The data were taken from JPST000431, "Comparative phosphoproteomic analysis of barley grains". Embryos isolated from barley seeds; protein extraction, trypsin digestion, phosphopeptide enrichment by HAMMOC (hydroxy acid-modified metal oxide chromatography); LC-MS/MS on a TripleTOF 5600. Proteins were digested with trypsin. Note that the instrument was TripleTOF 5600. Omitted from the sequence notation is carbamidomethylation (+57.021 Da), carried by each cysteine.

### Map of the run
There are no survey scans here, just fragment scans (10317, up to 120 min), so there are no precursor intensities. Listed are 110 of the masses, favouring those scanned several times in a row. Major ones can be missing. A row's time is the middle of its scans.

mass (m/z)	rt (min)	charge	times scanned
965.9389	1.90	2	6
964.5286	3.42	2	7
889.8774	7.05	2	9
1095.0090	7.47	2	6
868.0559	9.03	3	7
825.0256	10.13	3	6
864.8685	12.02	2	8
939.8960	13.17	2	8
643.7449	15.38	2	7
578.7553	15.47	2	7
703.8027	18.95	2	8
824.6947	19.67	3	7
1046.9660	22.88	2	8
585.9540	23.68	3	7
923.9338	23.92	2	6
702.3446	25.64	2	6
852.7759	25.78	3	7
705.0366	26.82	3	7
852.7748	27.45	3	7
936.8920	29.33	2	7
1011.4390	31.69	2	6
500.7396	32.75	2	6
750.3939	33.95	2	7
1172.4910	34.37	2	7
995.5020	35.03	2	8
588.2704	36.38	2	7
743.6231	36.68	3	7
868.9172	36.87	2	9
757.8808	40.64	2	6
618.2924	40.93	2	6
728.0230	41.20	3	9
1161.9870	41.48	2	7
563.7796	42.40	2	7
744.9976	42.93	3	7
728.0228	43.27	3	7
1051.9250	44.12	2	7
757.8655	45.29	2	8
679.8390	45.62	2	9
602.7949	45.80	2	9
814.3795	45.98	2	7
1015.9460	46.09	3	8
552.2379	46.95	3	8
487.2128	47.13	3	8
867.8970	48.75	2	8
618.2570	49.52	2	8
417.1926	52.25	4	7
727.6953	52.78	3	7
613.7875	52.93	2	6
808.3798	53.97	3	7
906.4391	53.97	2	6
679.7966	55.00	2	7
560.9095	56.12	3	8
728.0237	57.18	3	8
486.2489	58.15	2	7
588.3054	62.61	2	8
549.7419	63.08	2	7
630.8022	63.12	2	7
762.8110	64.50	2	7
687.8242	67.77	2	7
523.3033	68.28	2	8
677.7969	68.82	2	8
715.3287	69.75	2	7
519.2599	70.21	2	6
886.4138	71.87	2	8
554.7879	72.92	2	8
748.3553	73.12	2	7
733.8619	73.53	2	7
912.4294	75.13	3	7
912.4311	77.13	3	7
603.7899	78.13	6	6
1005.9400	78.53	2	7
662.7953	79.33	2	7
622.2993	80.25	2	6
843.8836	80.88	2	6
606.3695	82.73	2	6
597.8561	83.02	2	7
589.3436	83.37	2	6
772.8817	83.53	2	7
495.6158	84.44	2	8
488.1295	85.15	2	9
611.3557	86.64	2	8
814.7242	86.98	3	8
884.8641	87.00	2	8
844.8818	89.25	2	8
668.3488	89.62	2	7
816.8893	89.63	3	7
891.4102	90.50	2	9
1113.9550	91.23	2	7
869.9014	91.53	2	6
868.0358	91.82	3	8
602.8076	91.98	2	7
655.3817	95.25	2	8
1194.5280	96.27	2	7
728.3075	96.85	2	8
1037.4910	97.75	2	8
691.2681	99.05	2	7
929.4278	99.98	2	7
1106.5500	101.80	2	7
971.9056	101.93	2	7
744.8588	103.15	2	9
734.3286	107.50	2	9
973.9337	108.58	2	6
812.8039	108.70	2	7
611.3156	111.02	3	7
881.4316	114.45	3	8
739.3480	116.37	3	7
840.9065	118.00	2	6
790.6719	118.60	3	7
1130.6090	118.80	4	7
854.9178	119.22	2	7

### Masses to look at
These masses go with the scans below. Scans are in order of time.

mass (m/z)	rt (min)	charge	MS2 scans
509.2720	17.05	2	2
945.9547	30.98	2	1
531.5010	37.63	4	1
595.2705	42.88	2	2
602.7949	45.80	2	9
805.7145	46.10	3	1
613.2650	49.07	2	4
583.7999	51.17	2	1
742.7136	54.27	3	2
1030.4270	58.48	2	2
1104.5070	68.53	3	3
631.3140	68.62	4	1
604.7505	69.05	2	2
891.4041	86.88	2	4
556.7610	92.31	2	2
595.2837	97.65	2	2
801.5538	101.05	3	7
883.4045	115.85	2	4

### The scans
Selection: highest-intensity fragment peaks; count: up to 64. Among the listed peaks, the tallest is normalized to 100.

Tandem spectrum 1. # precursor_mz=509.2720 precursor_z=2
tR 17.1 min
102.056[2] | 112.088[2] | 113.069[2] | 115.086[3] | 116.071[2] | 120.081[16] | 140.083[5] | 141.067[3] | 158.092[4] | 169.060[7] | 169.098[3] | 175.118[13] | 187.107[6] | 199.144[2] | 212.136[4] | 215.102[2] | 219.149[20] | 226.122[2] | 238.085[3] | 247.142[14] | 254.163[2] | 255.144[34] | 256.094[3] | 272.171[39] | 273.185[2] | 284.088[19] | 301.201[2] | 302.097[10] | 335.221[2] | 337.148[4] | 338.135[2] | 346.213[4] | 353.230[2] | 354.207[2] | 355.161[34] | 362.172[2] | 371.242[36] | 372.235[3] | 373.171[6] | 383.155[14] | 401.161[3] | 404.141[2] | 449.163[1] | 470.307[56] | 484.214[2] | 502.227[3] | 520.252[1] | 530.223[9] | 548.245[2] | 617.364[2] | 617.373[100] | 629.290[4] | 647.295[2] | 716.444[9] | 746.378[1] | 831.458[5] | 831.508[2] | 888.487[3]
Peak annotations:
175.118  y1
272.171  y2
371.242  y3
470.307  y4
617.373  y5
716.444  y6
831.458  y7
888.487  y8
302.097  b3
401.161  b4
548.245  b5
647.295  b6
746.378  b7
158.092  y1-NH3
255.144  y2-NH3
353.230  y3-H2O
354.207  y3-NH3
169.060  b2-H2O
284.088  b3-H2O
383.155  b4-H2O
530.223  b5-H2O
629.290  b6-H2O
102.056  a1
373.171  a4
187.107  int DV-CO
199.144  int VV
215.102  int DV
219.149  int VF-CO
247.142  int VF
346.213  int VFV
362.172  int DVF
120.081  imm. F
Putative peptide: EGDVFVVPR (prob. 99%)

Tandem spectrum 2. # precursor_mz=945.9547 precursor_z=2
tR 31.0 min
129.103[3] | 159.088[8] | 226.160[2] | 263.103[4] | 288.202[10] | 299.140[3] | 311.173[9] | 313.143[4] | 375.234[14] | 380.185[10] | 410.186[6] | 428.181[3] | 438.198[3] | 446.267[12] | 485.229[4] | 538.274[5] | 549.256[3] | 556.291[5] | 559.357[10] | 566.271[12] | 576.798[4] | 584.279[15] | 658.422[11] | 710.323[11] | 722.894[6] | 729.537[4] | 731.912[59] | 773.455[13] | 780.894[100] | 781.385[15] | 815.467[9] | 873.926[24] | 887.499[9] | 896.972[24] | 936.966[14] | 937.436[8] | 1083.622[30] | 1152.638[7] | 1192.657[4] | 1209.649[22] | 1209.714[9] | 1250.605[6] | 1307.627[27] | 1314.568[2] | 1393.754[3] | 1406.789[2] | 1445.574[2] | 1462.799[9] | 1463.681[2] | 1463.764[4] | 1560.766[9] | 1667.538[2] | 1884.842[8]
Peak annotations:
288.202  y2
375.234  y3
446.267  y4
559.357  y5
658.422  y6
773.455  y7
887.499  y8
1083.622  y10
1250.605  y11
1307.627  y12
1560.766  y15
780.894  y15 2+
873.926  y16 2+
584.279  b6
1152.638  y11-H3PO4
1209.649  y12-H3PO4
1462.799  y15-H3PO4
731.912  y15-H3PO4 2+
410.186  b4-H2O
566.271  b6-H2O
710.323  b8-H3PO4
1314.568  b13-H2O
896.972  precursor-H3PO4 2+
936.966  precursor-H2O 2+
937.436  precursor-NH3 2+
Putative peptide: GSWPGVGS(ph)PVNDVLASLR (prob. 99%)

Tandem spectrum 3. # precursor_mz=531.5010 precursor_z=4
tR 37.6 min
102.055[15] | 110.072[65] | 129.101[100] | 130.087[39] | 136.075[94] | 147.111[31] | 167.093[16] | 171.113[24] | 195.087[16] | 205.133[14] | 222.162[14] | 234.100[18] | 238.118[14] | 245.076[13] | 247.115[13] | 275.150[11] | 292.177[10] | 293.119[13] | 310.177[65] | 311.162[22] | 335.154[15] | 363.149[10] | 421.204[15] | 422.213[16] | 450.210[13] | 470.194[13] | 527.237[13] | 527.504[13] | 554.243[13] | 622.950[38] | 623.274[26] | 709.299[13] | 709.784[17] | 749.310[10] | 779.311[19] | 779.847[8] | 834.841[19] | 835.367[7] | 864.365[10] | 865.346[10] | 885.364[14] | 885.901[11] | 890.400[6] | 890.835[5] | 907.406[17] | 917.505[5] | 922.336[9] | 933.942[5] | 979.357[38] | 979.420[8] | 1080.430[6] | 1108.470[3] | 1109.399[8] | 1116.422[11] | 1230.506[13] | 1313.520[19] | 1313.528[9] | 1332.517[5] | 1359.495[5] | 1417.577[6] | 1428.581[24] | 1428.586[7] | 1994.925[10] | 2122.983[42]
Peak annotations:
147.111  y1
310.177  y2
554.243  y4
1417.577  y12
709.299  y12 2+
834.841  y15 2+
885.364  y16 2+
129.101  b2 2+
907.406  b17 2+
130.087  y1-NH3
421.204  y3-H2O
527.237  precursor-NH3 4+
167.093  int GH-CO
195.087  int GH
245.076  int ED
450.210  int PTGGH
102.055  imm. E
110.072  imm. H
136.075  imm. Y
Putative peptide: KKPTGGHGGGRYEEDDEYK (prob. 90%)

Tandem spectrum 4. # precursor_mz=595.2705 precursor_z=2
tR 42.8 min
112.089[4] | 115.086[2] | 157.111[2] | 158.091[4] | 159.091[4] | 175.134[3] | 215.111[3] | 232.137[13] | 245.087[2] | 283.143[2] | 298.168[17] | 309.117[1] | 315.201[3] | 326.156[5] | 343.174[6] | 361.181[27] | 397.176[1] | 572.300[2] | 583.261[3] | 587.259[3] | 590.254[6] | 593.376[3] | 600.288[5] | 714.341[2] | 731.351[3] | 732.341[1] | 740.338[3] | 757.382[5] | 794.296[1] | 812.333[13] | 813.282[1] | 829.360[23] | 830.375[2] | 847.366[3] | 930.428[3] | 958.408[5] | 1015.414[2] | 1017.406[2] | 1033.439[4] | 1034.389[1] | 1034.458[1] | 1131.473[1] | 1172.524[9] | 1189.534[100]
Peak annotations:
232.137  y2
361.181  y3
590.254  y6
847.366  y8
1033.439  y9
600.288  b4
714.341  b6
829.360  b7
958.408  b8
1015.414  b9
158.091  y1-NH3
215.111  y2-NH3
343.174  y3-H2O
326.156  b2-NH3
583.261  b4-NH3
812.333  b7-NH3
1189.534  precursor
112.089  imm. R-NH3
159.091  imm. W
Putative peptide: RWQEGGDEGR (prob. 99%)

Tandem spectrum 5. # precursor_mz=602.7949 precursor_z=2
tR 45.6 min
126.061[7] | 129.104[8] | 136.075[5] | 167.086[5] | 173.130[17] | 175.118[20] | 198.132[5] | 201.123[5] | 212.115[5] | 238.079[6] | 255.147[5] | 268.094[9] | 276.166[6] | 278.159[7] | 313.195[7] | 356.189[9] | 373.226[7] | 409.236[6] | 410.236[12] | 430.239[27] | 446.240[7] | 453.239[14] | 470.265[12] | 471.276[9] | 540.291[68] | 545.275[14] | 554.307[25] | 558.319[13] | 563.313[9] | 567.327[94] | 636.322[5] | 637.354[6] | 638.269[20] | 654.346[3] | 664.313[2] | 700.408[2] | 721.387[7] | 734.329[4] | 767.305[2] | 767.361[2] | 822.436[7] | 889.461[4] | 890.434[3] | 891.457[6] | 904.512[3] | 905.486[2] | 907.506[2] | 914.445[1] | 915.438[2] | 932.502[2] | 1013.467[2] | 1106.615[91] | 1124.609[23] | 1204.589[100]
Peak annotations:
175.118  y1
276.166  y2
373.226  y3
470.265  y4
567.327  y5
734.329  y6
890.434  y7
201.123  b2
471.276  b4
638.269  b5
356.189  y3-NH3
453.239  y4-NH3
540.291  b5-H3PO4
637.354  b6-H3PO4
932.502  b9-H3PO4
173.130  a2
1204.589  precursor
Putative peptide: SINRS(ph)PPPTR (prob. 99%)

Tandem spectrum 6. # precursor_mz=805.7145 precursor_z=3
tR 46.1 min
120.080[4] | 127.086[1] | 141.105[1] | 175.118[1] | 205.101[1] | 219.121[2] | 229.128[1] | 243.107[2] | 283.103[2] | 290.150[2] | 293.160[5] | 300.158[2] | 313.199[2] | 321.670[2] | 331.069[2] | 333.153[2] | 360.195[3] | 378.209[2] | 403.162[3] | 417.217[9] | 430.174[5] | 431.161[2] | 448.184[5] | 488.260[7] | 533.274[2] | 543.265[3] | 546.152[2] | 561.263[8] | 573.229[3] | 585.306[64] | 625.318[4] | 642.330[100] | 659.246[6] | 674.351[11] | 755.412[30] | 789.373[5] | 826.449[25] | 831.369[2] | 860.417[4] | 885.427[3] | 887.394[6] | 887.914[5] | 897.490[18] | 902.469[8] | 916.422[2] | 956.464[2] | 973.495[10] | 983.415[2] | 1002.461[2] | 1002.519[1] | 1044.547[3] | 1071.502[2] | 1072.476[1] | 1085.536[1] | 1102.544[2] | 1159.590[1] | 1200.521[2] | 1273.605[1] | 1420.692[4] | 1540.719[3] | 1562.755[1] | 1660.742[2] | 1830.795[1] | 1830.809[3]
Peak annotations:
175.118  y1
360.195  y4
417.217  y5
488.260  y6
585.306  y7
293.160  y7 2+
642.330  y8
321.670  y8 2+
755.412  y9
378.209  y9 2+
826.449  y10
897.490  y11
1044.547  y12
331.069  b2
546.152  b4
659.246  b5
1200.521  b10
1660.742  b15
1830.809  b17
229.128  y2-NH3
448.184  b4-H3PO4
561.263  b5-H3PO4
674.351  b6-H3PO4
789.373  b7-H3PO4
902.469  b8-H3PO4
983.415  b8-NH3
973.495  b9-H3PO4
1102.544  b10-H3PO4
1273.605  b12-H3PO4
1420.692  b13-H3PO4
1562.755  b15-H3PO4
243.107  int AGGG
290.150  int FAA
333.153  int NFA
120.080  imm. F
Putative peptide: S(ph)YTNLLDLAEGNFAALGPAGGGAR (prob. 95%); or SYT(ph)NLLDLAEGNFAALGPAGGGAR (prob. 5%)
Too few site-determining ions to place the modification firmly.

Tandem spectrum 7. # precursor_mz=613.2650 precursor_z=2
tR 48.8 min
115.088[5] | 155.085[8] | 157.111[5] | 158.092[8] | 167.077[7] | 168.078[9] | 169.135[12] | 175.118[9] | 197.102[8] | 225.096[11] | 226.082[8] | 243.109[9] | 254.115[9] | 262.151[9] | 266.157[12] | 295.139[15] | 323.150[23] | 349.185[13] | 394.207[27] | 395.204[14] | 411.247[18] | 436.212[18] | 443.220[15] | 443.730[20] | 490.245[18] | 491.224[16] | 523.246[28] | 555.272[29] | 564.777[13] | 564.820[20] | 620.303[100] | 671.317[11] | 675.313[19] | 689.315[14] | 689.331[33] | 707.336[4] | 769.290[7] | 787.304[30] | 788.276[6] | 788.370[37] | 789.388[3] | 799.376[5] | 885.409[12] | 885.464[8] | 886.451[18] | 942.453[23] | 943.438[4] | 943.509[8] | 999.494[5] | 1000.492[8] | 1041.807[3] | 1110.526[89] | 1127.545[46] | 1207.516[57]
Peak annotations:
175.118  y1
262.151  y2
349.185  y3
436.212  y4
523.246  y5
620.303  y6
787.304  y7
243.109  b3
689.315  y7-H3PO4
769.290  y7-H2O
443.220  y9-H3PO4 2+
942.453  y10-H3PO4
999.494  y11-H3PO4
168.078  b2-H2O
225.096  b3-H2O
226.082  b3-NH3
158.092  a2
Putative peptide: QGGPVS(ph)PSSSSR (prob. 99%)

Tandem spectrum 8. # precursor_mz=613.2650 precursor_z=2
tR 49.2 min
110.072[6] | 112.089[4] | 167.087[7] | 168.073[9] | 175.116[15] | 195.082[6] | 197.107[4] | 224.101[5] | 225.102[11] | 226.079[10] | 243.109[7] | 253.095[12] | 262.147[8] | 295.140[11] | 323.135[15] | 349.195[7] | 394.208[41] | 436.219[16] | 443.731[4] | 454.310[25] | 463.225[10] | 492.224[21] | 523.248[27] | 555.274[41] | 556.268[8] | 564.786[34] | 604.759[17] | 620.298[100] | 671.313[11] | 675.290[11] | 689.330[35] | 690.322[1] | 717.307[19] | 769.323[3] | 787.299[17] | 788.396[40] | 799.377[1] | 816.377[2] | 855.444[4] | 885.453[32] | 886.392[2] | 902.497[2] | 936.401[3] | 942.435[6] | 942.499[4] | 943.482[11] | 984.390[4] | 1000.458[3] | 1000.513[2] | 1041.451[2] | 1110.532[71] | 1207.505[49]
Same precursor as scan 7 and at about the same time. Recurring here: scan 7's b3, y1, y2, y4, y5, y6 and y7.
Peak annotations:
175.116  y1
262.147  y2
436.219  y4
523.248  y5
620.298  y6
787.299  y7
243.109  b3
689.330  y7-H3PO4
788.396  y8-H3PO4
885.453  y9-H3PO4
225.102  b3-H2O
226.079  b3-NH3
323.135  b4-NH3
604.759  precursor-NH3 2+
Putative peptide: QGGPVS(ph)PSSSSR (prob. 99%)

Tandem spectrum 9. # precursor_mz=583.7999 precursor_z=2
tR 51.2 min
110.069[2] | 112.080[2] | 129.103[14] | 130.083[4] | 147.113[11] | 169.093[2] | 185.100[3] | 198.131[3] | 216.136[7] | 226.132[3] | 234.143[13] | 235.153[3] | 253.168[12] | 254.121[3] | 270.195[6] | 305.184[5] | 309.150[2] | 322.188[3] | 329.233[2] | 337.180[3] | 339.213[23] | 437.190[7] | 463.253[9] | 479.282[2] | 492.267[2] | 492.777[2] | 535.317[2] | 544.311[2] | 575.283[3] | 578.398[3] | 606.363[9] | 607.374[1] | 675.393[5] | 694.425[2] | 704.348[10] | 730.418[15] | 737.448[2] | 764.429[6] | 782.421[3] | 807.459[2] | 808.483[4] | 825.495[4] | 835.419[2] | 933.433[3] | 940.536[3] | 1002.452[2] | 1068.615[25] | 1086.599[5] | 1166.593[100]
Peak annotations:
147.113  y1
234.143  y2
305.184  y3
463.253  y5
730.418  y8
270.195  b2
437.190  b3
704.348  b6
129.103  y1-H2O
216.136  y2-H2O
544.311  y6-H2O
253.168  b2-NH3
339.213  b3-H3PO4
606.363  b6-H3PO4
764.429  b8-H3PO4
575.283  precursor-NH3 2+
1166.593  precursor
Putative peptide: LRS(ph)PAVSAASK (prob. 99%)

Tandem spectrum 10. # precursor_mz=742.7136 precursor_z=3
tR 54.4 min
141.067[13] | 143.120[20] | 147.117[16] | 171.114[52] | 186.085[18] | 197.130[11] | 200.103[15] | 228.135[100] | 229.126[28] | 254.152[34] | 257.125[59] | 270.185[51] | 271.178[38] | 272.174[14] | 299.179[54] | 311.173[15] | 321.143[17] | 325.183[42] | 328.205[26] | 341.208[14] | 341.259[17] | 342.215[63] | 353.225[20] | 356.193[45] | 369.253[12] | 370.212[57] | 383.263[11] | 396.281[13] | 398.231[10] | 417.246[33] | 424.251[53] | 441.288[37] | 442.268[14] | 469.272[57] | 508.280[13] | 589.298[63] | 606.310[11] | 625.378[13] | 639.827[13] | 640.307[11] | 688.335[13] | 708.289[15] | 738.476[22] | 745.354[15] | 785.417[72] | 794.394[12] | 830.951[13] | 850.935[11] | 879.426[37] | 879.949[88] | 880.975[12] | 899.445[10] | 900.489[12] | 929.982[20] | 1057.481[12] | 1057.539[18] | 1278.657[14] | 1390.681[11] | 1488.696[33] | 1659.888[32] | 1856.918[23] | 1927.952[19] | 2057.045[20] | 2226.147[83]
Peak annotations:
417.246  y4
589.298  y6
785.417  y8
899.445  y9
1488.696  y14
794.394  y15 2+
850.935  y16 2+
879.426  y17 2+
1856.918  y18
1927.952  y19
171.114  b2
228.135  b3
370.212  b5
469.272  b6
1390.681  y14-H3PO4
1659.888  y17-H3PO4
508.280  b7-H2O
143.120  a2
342.215  a5
2226.147  precursor
200.103  int GAA
254.152  int PVG
257.125  int GGAA
311.173  int NPV
369.253  int VGLV
Putative peptide: LGGAAVGLVITAS(ph)HNPVGDNGVK (prob. 75%); or LGGAAVGLVIT(ph)ASHNPVGDNGVK (prob. 20%)
Too few site-determining ions to place the modification firmly.

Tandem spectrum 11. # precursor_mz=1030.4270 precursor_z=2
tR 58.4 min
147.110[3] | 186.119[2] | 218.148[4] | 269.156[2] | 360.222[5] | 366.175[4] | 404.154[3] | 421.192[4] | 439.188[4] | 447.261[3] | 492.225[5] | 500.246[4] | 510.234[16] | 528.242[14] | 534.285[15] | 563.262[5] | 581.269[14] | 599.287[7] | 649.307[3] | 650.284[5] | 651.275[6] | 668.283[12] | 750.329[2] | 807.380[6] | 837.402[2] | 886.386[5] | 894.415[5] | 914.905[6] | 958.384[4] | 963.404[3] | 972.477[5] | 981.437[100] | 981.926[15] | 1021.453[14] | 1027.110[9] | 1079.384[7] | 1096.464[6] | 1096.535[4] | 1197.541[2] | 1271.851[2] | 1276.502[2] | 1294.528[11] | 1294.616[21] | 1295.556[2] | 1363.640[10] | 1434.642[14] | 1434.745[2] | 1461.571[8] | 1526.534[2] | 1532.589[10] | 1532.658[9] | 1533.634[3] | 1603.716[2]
Peak annotations:
147.110  y1
218.148  y2
360.222  y4
447.261  y5
534.285  y6
649.307  y7
807.380  y9
894.415  y10
981.437  y11
1096.464  y12
1197.541  y13
1461.571  y15
1532.589  y16
886.386  y19 2+
958.384  y21 2+
528.242  b7
599.287  b8
1079.384  b12
1526.534  b17
1434.642  y16-H3PO4
439.188  b6-H2O
510.234  b7-H2O
581.269  b8-H2O
668.283  b9-H3PO4
500.246  a7
Putative peptide: SGSGPAAAS(ph)PTDSSGTDSSAAAK (prob. 98%)

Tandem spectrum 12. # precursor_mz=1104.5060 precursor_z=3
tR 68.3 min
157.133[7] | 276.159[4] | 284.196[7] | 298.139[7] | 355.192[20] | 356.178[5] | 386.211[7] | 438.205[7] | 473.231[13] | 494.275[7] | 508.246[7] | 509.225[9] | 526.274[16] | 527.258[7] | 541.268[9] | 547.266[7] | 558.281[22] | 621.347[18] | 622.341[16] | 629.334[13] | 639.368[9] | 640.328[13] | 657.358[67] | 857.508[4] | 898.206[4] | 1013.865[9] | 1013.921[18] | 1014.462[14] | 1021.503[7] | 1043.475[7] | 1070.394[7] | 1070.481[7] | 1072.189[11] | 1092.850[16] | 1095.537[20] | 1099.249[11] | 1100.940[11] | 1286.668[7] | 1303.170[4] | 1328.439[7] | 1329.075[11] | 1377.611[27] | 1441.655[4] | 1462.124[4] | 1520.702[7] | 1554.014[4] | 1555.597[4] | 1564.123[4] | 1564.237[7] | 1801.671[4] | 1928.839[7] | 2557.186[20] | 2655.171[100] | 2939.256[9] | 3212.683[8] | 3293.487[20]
Peak annotations:
276.159  y2
547.266  y5
1801.671  y16
1013.921  y18 2+
1070.481  y19 2+
2655.171  y24
1377.611  y25 2+
1441.655  y26 2+
2939.256  y27
1520.702  y28 2+
558.281  b6
657.358  b7
1928.839  y18-H3PO4
2557.186  y24-H3PO4
355.192  b4-H2O
541.268  b6-NH3
640.328  b7-NH3
157.133  a2
298.139  int PAE
629.334  int PAEFAL
Putative peptide: ALSTGQVPAEFALPKPDTNMAEAS(ph)EEAEAEK (prob. 80%); or ALSTGQVPAEFALPKPDT(ph)NMAEASEEAEAEK (prob. 10%)
Too few site-determining ions to place the modification firmly.

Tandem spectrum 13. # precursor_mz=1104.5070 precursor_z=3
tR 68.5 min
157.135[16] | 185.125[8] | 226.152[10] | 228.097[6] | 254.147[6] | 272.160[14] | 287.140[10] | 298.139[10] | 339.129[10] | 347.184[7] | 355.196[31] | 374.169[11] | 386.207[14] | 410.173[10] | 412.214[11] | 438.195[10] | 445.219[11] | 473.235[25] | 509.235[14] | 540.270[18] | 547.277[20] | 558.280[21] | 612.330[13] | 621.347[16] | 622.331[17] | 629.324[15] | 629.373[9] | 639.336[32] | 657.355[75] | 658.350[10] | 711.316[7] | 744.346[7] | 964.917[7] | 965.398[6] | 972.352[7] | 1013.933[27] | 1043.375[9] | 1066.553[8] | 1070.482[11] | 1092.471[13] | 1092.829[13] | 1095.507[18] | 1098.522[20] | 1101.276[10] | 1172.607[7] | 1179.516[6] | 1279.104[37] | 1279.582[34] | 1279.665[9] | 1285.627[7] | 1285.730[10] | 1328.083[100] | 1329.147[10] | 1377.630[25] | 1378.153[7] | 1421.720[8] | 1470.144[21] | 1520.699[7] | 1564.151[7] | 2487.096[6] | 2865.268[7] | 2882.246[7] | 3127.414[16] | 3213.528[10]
Peak annotations:
547.277  y5
972.352  y8
1043.375  y9
965.398  y17 2+
1013.933  y18 2+
1070.482  y19 2+
1179.516  y21 2+
2487.096  y22
1328.083  y24 2+
1377.630  y25 2+
2882.246  y26
1470.144  y27 2+
1520.699  y28 2+
3127.414  y29
185.125  b2
272.160  b3
558.280  b6
657.355  b7
1172.607  b12
964.917  y18-H3PO4 2+
1279.104  y24-H3PO4 2+
2865.268  y26-NH3
254.147  b3-H2O
355.196  b4-H2O
412.214  b5-H2O
540.270  b6-H2O
639.336  b7-H2O
157.135  a2
1098.522  precursor-H2O 3+
298.139  int PAE
374.169  int STGQ
386.207  int TGQV
Putative peptide: ALSTGQVPAEFALPKPDTNMAEAS(ph)EEAEAEK (prob. 60%); or ALSTGQVPAEFALPKPDT(ph)NMAEASEEAEAEK (prob. 30%)
Too few site-determining ions to place the modification firmly.

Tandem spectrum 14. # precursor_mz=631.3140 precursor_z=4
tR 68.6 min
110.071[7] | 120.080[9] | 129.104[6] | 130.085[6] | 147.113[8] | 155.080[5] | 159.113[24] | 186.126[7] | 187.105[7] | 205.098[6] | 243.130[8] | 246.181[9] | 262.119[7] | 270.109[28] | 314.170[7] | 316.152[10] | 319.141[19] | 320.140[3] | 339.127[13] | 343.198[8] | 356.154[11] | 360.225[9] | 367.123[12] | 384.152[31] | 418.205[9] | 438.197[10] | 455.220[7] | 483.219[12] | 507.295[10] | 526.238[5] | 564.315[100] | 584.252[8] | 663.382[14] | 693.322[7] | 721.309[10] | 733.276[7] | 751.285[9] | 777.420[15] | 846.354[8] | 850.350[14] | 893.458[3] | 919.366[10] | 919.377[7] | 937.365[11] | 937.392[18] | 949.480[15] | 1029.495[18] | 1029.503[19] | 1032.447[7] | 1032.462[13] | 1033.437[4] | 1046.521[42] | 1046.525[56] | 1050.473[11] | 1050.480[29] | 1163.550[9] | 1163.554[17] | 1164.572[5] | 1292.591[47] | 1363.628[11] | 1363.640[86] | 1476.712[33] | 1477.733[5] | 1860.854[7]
Peak annotations:
147.113  y1
246.181  y2
360.225  y3
507.295  y4
564.315  y5
663.382  y6
777.420  y7
949.480  y9
1046.525  y10
187.105  b2
316.152  b3
584.252  b5
721.309  b6
850.350  b7
937.392  b8
1050.473  b9
1163.550  b10
1292.591  b11
1363.628  b12
455.220  b12 3+
1476.712  b13
129.104  y1-H2O
130.085  y1-NH3
343.198  y3-NH3
1029.503  y10-NH3
919.377  b8-H2O
1032.462  b9-H2O
159.113  a2
155.080  int PG
205.098  int GF
262.119  int FN
270.109  int PGD
314.170  int LEA
319.141  int GFN
384.152  int PGDN
483.219  int PGDNV
110.071  imm. H
120.080  imm. F
Putative peptide: SVEMHHESLLEALPGDNVGFNVK (prob. 99%)

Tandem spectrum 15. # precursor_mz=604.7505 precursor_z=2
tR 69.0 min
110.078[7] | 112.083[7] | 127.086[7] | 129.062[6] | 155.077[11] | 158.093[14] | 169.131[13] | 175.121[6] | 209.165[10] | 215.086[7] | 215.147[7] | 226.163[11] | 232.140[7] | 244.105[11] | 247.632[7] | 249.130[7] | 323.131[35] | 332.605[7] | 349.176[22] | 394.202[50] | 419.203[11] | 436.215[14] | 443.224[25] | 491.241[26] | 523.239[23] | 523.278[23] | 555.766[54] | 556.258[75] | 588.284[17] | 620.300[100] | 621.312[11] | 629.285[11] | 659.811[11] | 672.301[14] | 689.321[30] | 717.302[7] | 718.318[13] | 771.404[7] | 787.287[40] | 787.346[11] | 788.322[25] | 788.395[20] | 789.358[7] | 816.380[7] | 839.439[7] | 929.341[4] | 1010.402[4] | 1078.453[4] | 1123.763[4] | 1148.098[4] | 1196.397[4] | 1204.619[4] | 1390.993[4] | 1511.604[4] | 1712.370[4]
Against scan 7, this peptide measures about 17.03 Da lighter. The peaks in common include scan 7's y1, y3, y4, y5, y6 and y7.
Peak annotations:
175.121  y1
349.176  y3
436.215  y4
523.239  y5
620.300  y6
787.287  y7
323.131  b4
158.093  y1-NH3
689.321  y7-H3PO4
788.395  y8-H3PO4
443.224  y9-H3PO4 2+
588.284  b7-H3PO4
929.341  b10-H2O
555.766  precursor-H3PO4 2+
Putative peptide: (pyro)-QGGPVS(ph)PSSSSR (prob. 99%)

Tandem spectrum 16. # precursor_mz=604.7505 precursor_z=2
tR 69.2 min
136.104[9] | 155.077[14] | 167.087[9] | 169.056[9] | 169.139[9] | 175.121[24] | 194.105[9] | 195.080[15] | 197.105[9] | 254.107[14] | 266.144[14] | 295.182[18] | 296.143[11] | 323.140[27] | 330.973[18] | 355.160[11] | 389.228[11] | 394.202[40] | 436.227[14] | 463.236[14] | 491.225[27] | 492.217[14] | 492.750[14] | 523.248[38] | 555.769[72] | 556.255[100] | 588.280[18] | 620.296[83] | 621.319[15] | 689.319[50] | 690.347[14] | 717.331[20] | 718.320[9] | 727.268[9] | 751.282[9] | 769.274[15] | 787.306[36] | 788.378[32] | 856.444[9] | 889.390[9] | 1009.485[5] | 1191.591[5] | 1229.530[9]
The same precursor as scan 15 and at about the same time. Recurring here: that scan's b4, y1, y4, y5, y6 and y7.
Peak annotations:
175.121  y1
436.227  y4
523.248  y5
620.296  y6
787.306  y7
492.217  y9 2+
323.140  b4
689.319  y7-H3PO4
788.378  y8-H3PO4
491.225  b6-H3PO4
588.280  b7-H3PO4
555.769  precursor-H3PO4 2+
Putative peptide: (pyro)-QGGPVS(ph)PSSSSR (prob. 99%)

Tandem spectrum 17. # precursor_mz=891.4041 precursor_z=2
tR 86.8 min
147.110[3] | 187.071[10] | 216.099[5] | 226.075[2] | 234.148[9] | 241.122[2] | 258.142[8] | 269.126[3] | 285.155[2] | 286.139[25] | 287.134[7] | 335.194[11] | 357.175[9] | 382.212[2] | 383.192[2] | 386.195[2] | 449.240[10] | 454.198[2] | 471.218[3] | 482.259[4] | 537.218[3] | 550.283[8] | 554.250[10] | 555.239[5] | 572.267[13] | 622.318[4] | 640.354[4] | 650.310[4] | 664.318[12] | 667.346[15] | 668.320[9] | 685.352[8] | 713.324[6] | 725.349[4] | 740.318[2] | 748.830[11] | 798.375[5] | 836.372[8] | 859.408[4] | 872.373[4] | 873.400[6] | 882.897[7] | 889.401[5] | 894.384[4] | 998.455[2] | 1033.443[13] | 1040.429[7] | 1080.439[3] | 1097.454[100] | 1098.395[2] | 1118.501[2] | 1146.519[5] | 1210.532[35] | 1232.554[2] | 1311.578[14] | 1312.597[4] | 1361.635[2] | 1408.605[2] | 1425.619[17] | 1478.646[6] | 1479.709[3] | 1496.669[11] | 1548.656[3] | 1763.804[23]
Peak annotations:
147.110  y1
234.148  y2
335.194  y3
449.240  y4
550.283  y5
664.318  y6
836.372  y8
1040.429  y10
1097.454  y11
1210.532  y12
1311.578  y13
1425.619  y14
713.324  y14 2+
1496.669  y15
748.830  y15 2+
798.375  y16 2+
187.071  b2
286.139  b3
357.175  b4
471.218  b5
572.267  b6
685.352  b7
889.401  b9
1548.656  b16
1080.439  y11-NH3
1361.635  y14-CH4SO
1408.605  y14-NH3
1478.646  y15-H2O
740.318  y15-NH3 2+
454.198  b5-NH3
554.250  b6-H2O
555.239  b6-NH3
667.346  b7-H2O
668.320  b7-NH3
725.349  b8-NH3
872.373  b9-NH3
258.142  a3
882.897  precursor-NH3 2+
216.099  int NT
269.126  int ANT-H2O
285.155  int VAN
287.134  int ANT
Putative peptide: DAVANTLGM(ox)GGDNTNTSK (prob. 99%)

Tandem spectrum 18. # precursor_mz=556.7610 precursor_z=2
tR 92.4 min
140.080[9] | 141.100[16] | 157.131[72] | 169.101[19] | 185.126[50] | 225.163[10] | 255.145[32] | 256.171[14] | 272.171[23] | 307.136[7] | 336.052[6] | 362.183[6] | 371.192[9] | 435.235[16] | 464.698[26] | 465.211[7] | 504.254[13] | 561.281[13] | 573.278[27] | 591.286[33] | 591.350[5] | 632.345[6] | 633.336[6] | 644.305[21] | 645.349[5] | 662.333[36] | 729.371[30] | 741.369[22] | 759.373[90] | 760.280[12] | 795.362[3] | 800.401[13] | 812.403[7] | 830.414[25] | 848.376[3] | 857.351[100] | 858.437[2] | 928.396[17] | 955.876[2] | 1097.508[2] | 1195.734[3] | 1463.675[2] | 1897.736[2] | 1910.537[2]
Peak annotations:
272.171  y2
435.235  y3
857.351  y7
928.396  y8
464.698  y8 2+
185.126  b2
255.145  y2-NH3
504.254  y4-H3PO4
591.286  y5-H3PO4
662.333  y6-H3PO4
759.373  y7-H3PO4
830.414  y8-H3PO4
157.131  a2
Putative peptide: AIAPASS(ph)YPR (prob. 90%); or AIAPAS(ph)SYPR (prob. 5%)
Too few site-determining ions to place the modification firmly.

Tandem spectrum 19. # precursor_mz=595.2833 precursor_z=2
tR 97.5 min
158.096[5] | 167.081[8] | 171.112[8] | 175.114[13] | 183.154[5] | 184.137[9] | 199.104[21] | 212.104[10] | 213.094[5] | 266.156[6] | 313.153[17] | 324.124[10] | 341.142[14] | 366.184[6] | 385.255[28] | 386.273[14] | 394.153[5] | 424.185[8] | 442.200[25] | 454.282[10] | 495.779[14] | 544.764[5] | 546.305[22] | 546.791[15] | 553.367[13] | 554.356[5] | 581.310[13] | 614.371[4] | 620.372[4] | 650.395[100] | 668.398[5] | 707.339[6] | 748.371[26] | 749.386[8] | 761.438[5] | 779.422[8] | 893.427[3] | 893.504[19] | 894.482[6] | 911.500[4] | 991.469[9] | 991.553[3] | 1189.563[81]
Peak annotations:
385.255  y3
748.371  y6
991.469  y8
544.764  y9 2+
199.104  b2
313.153  b3
442.200  b4
158.096  y1-NH3
454.282  y4-H3PO4
650.395  y6-H3PO4
366.184  y6-NH3 2+
893.504  y8-H3PO4
495.779  y9-H3PO4 2+
424.185  b4-H2O
707.339  b7-H3PO4
171.112  a2
546.305  precursor-H3PO4 2+
1189.563  precursor
212.104  int PN
Putative peptide: TPNEPVS(ph)PLR (prob. 99%)

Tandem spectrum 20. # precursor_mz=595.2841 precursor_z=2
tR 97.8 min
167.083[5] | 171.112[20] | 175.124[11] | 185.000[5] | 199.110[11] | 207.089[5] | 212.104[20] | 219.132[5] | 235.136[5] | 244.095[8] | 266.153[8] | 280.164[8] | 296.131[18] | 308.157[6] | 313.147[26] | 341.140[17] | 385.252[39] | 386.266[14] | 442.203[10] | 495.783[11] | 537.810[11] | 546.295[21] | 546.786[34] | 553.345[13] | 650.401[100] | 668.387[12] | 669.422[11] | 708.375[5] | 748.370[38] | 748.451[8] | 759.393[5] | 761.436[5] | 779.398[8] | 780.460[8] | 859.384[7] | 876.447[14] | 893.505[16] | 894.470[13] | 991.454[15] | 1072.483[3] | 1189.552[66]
The same precursor as scan 19 and at about the same time. Shared peaks include scan 19's b2, b3, y3, y6 and y8.
Peak annotations:
385.252  y3
748.370  y6
991.454  y8
199.110  b2
313.147  b3
553.345  y5-H3PO4
650.401  y6-H3PO4
171.112  a2
546.295  precursor-H3PO4 2+
1189.552  precursor
Putative peptide: TPNEPVS(ph)PLR (prob. 99%)

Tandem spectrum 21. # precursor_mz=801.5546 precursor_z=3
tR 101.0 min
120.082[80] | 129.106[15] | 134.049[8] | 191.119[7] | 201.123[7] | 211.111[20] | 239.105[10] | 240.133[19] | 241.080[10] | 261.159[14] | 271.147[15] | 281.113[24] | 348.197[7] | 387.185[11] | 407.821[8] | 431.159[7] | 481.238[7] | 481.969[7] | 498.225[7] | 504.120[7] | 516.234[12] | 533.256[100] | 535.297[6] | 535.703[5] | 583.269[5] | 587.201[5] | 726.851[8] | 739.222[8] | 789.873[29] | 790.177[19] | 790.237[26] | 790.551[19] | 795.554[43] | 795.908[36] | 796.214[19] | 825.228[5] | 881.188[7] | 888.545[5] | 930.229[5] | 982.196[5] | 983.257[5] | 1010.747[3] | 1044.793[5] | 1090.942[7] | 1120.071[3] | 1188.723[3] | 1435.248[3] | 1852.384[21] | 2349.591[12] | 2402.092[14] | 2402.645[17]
Peak annotations: -
Putative peptide: unknown

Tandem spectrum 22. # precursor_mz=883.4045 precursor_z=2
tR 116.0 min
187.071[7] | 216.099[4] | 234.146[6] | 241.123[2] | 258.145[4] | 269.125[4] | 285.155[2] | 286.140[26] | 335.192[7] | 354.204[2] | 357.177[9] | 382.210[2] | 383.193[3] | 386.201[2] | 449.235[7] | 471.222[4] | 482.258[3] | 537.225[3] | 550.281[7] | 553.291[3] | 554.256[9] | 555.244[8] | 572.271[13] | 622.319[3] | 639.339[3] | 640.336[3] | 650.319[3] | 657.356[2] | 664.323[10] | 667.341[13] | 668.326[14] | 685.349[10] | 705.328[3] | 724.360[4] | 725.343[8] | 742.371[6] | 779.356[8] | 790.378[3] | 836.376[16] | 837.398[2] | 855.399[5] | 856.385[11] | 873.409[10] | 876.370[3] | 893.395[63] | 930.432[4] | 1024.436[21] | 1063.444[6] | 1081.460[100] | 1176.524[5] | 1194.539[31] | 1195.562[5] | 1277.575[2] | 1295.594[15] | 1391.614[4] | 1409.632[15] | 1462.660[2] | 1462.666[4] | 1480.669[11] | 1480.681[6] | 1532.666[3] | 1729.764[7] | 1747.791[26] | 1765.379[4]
Relative to scan 17, this peptide measures about 16.00 Da lighter. Recurring here: that scan's b6, b7, y2, y3, y4, y5, y6 and y8. Shifted by that mass: scan 17's b9 to 873.409, b16 to 1532.666, y10 to 1024.436, y11 to 1081.460, y12 to 1194.539.
Peak annotations:
234.146  y2
335.192  y3
449.235  y4
550.281  y5
664.323  y6
779.356  y7
836.376  y8
893.395  y9
1024.436  y10
1081.460  y11
1194.539  y12
1295.594  y13
1409.632  y14
705.328  y14 2+
1480.669  y15
790.378  y16 2+
187.071  b2
286.140  b3
357.177  b4
471.222  b5
572.271  b6
685.349  b7
742.371  b8
873.409  b9
930.432  b10
1532.666  b16
876.370  y9-NH3
1063.444  y11-H2O
1176.524  y12-H2O
1277.575  y13-H2O
1391.614  y14-H2O
1462.660  y15-H2O
554.256  b6-H2O
555.244  b6-NH3
667.341  b7-H2O
668.326  b7-NH3
724.360  b8-H2O
725.343  b8-NH3
855.399  b9-H2O
856.385  b9-NH3
258.145  a3
657.356  a7
216.099  int NT
285.155  int VAN
386.201  int VANT
Putative peptide: DAVANTLGMGGDNTNTSK (prob. 99%)

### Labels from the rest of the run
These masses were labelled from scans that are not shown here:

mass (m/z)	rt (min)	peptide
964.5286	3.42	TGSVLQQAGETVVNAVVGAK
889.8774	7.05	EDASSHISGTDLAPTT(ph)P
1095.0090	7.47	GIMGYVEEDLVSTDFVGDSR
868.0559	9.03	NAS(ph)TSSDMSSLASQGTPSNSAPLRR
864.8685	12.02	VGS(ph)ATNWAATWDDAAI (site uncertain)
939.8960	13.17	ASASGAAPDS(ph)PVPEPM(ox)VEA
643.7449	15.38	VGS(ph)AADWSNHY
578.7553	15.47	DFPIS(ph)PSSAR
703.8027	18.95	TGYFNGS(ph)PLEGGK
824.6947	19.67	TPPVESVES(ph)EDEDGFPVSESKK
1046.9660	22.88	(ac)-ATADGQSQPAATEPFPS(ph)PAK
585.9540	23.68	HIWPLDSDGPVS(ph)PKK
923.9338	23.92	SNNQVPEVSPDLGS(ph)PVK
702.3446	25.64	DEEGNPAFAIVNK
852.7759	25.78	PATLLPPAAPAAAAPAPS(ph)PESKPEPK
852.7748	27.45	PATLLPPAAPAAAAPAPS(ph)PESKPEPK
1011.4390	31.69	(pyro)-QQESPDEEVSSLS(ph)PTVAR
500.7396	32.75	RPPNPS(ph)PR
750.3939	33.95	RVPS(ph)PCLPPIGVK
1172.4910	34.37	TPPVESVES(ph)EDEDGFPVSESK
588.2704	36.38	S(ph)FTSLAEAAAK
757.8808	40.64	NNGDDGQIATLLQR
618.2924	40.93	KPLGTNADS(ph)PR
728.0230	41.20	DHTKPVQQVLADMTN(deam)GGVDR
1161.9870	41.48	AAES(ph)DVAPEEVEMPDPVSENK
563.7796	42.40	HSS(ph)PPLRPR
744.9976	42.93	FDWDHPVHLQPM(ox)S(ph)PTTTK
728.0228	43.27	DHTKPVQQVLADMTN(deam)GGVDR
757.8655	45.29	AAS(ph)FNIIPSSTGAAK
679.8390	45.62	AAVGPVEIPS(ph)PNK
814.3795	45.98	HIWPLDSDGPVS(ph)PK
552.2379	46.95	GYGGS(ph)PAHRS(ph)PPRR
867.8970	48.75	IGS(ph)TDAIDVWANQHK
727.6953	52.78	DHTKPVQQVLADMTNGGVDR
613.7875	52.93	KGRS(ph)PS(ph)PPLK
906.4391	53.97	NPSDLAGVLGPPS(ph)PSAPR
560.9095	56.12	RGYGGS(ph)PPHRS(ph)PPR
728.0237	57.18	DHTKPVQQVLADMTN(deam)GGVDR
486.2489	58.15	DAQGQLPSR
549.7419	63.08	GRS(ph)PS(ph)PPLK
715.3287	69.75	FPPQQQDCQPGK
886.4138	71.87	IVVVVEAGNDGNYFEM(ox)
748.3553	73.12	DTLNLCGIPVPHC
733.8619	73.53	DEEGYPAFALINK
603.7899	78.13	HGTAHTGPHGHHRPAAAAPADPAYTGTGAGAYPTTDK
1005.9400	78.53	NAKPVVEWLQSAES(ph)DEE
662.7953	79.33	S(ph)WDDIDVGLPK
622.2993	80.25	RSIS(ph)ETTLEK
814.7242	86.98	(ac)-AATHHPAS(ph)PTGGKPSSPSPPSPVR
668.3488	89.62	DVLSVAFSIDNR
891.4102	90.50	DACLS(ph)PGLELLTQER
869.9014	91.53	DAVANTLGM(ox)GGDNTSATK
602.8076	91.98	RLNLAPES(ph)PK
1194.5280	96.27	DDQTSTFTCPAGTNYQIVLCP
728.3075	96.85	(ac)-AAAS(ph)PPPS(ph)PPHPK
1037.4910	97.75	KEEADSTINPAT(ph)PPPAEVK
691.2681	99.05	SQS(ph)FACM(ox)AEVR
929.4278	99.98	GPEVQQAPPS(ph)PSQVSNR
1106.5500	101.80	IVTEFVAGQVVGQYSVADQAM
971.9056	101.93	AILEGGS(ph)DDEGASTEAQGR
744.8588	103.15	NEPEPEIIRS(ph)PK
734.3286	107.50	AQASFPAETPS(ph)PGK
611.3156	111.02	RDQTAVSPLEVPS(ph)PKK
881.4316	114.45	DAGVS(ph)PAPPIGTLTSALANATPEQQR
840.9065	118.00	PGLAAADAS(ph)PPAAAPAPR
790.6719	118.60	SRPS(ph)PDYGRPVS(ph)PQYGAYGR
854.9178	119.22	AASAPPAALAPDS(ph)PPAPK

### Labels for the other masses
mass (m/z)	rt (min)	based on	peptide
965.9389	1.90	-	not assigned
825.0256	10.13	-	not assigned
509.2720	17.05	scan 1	EGDVFVVPR
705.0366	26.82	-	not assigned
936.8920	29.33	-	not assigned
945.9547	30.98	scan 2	GSWPGVGS(ph)PVNDVLASLR
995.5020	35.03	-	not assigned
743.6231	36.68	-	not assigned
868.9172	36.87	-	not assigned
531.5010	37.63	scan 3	KKPTGGHGGGRYEEDDEYK
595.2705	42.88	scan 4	RWQEGGDEGR
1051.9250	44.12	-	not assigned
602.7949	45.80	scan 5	SINRS(ph)PPPTR
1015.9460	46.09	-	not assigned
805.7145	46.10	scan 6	S(ph)YTNLLDLAEGNFAALGPAGGGAR (site uncertain)
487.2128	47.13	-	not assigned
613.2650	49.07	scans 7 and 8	QGGPVS(ph)PSSSSR
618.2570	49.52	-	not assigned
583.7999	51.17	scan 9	LRS(ph)PAVSAASK
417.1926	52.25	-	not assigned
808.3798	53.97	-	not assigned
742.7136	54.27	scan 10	LGGAAVGLVITAS(ph)HNPVGDNGVK (site uncertain)
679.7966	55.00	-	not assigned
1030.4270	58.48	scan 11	SGSGPAAAS(ph)PTDSSGTDSSAAAK
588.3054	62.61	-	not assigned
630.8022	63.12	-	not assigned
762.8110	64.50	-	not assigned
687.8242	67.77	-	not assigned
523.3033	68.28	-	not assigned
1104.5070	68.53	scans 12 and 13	ALSTGQVPAEFALPKPDTNMAEAS(ph)EEAEAEK (site uncertain)
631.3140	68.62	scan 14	SVEMHHESLLEALPGDNVGFNVK
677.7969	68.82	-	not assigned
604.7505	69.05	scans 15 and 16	(pyro)-QGGPVS(ph)PSSSSR
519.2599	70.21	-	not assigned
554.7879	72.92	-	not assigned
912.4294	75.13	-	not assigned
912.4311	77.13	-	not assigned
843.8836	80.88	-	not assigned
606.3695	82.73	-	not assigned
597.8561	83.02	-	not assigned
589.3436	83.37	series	likely an ethoxylated polymer, in a series with steps of C2H4O
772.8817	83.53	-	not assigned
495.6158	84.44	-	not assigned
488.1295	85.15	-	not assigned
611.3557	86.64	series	likely an ethoxylated polymer, in a series with steps of C2H4O
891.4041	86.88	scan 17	DAVANTLGM(ox)GGDNTNTSK
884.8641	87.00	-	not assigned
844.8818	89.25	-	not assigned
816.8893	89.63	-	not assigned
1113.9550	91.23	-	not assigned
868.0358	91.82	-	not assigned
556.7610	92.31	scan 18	AIAPASS(ph)YPR (site uncertain)
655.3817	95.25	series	likely an ethoxylated polymer, in a series with steps of C2H4O
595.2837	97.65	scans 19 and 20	TPNEPVS(ph)PLR
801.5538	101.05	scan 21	not assigned
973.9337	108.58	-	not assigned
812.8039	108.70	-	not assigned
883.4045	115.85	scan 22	DAVANTLGMGGDNTNTSK
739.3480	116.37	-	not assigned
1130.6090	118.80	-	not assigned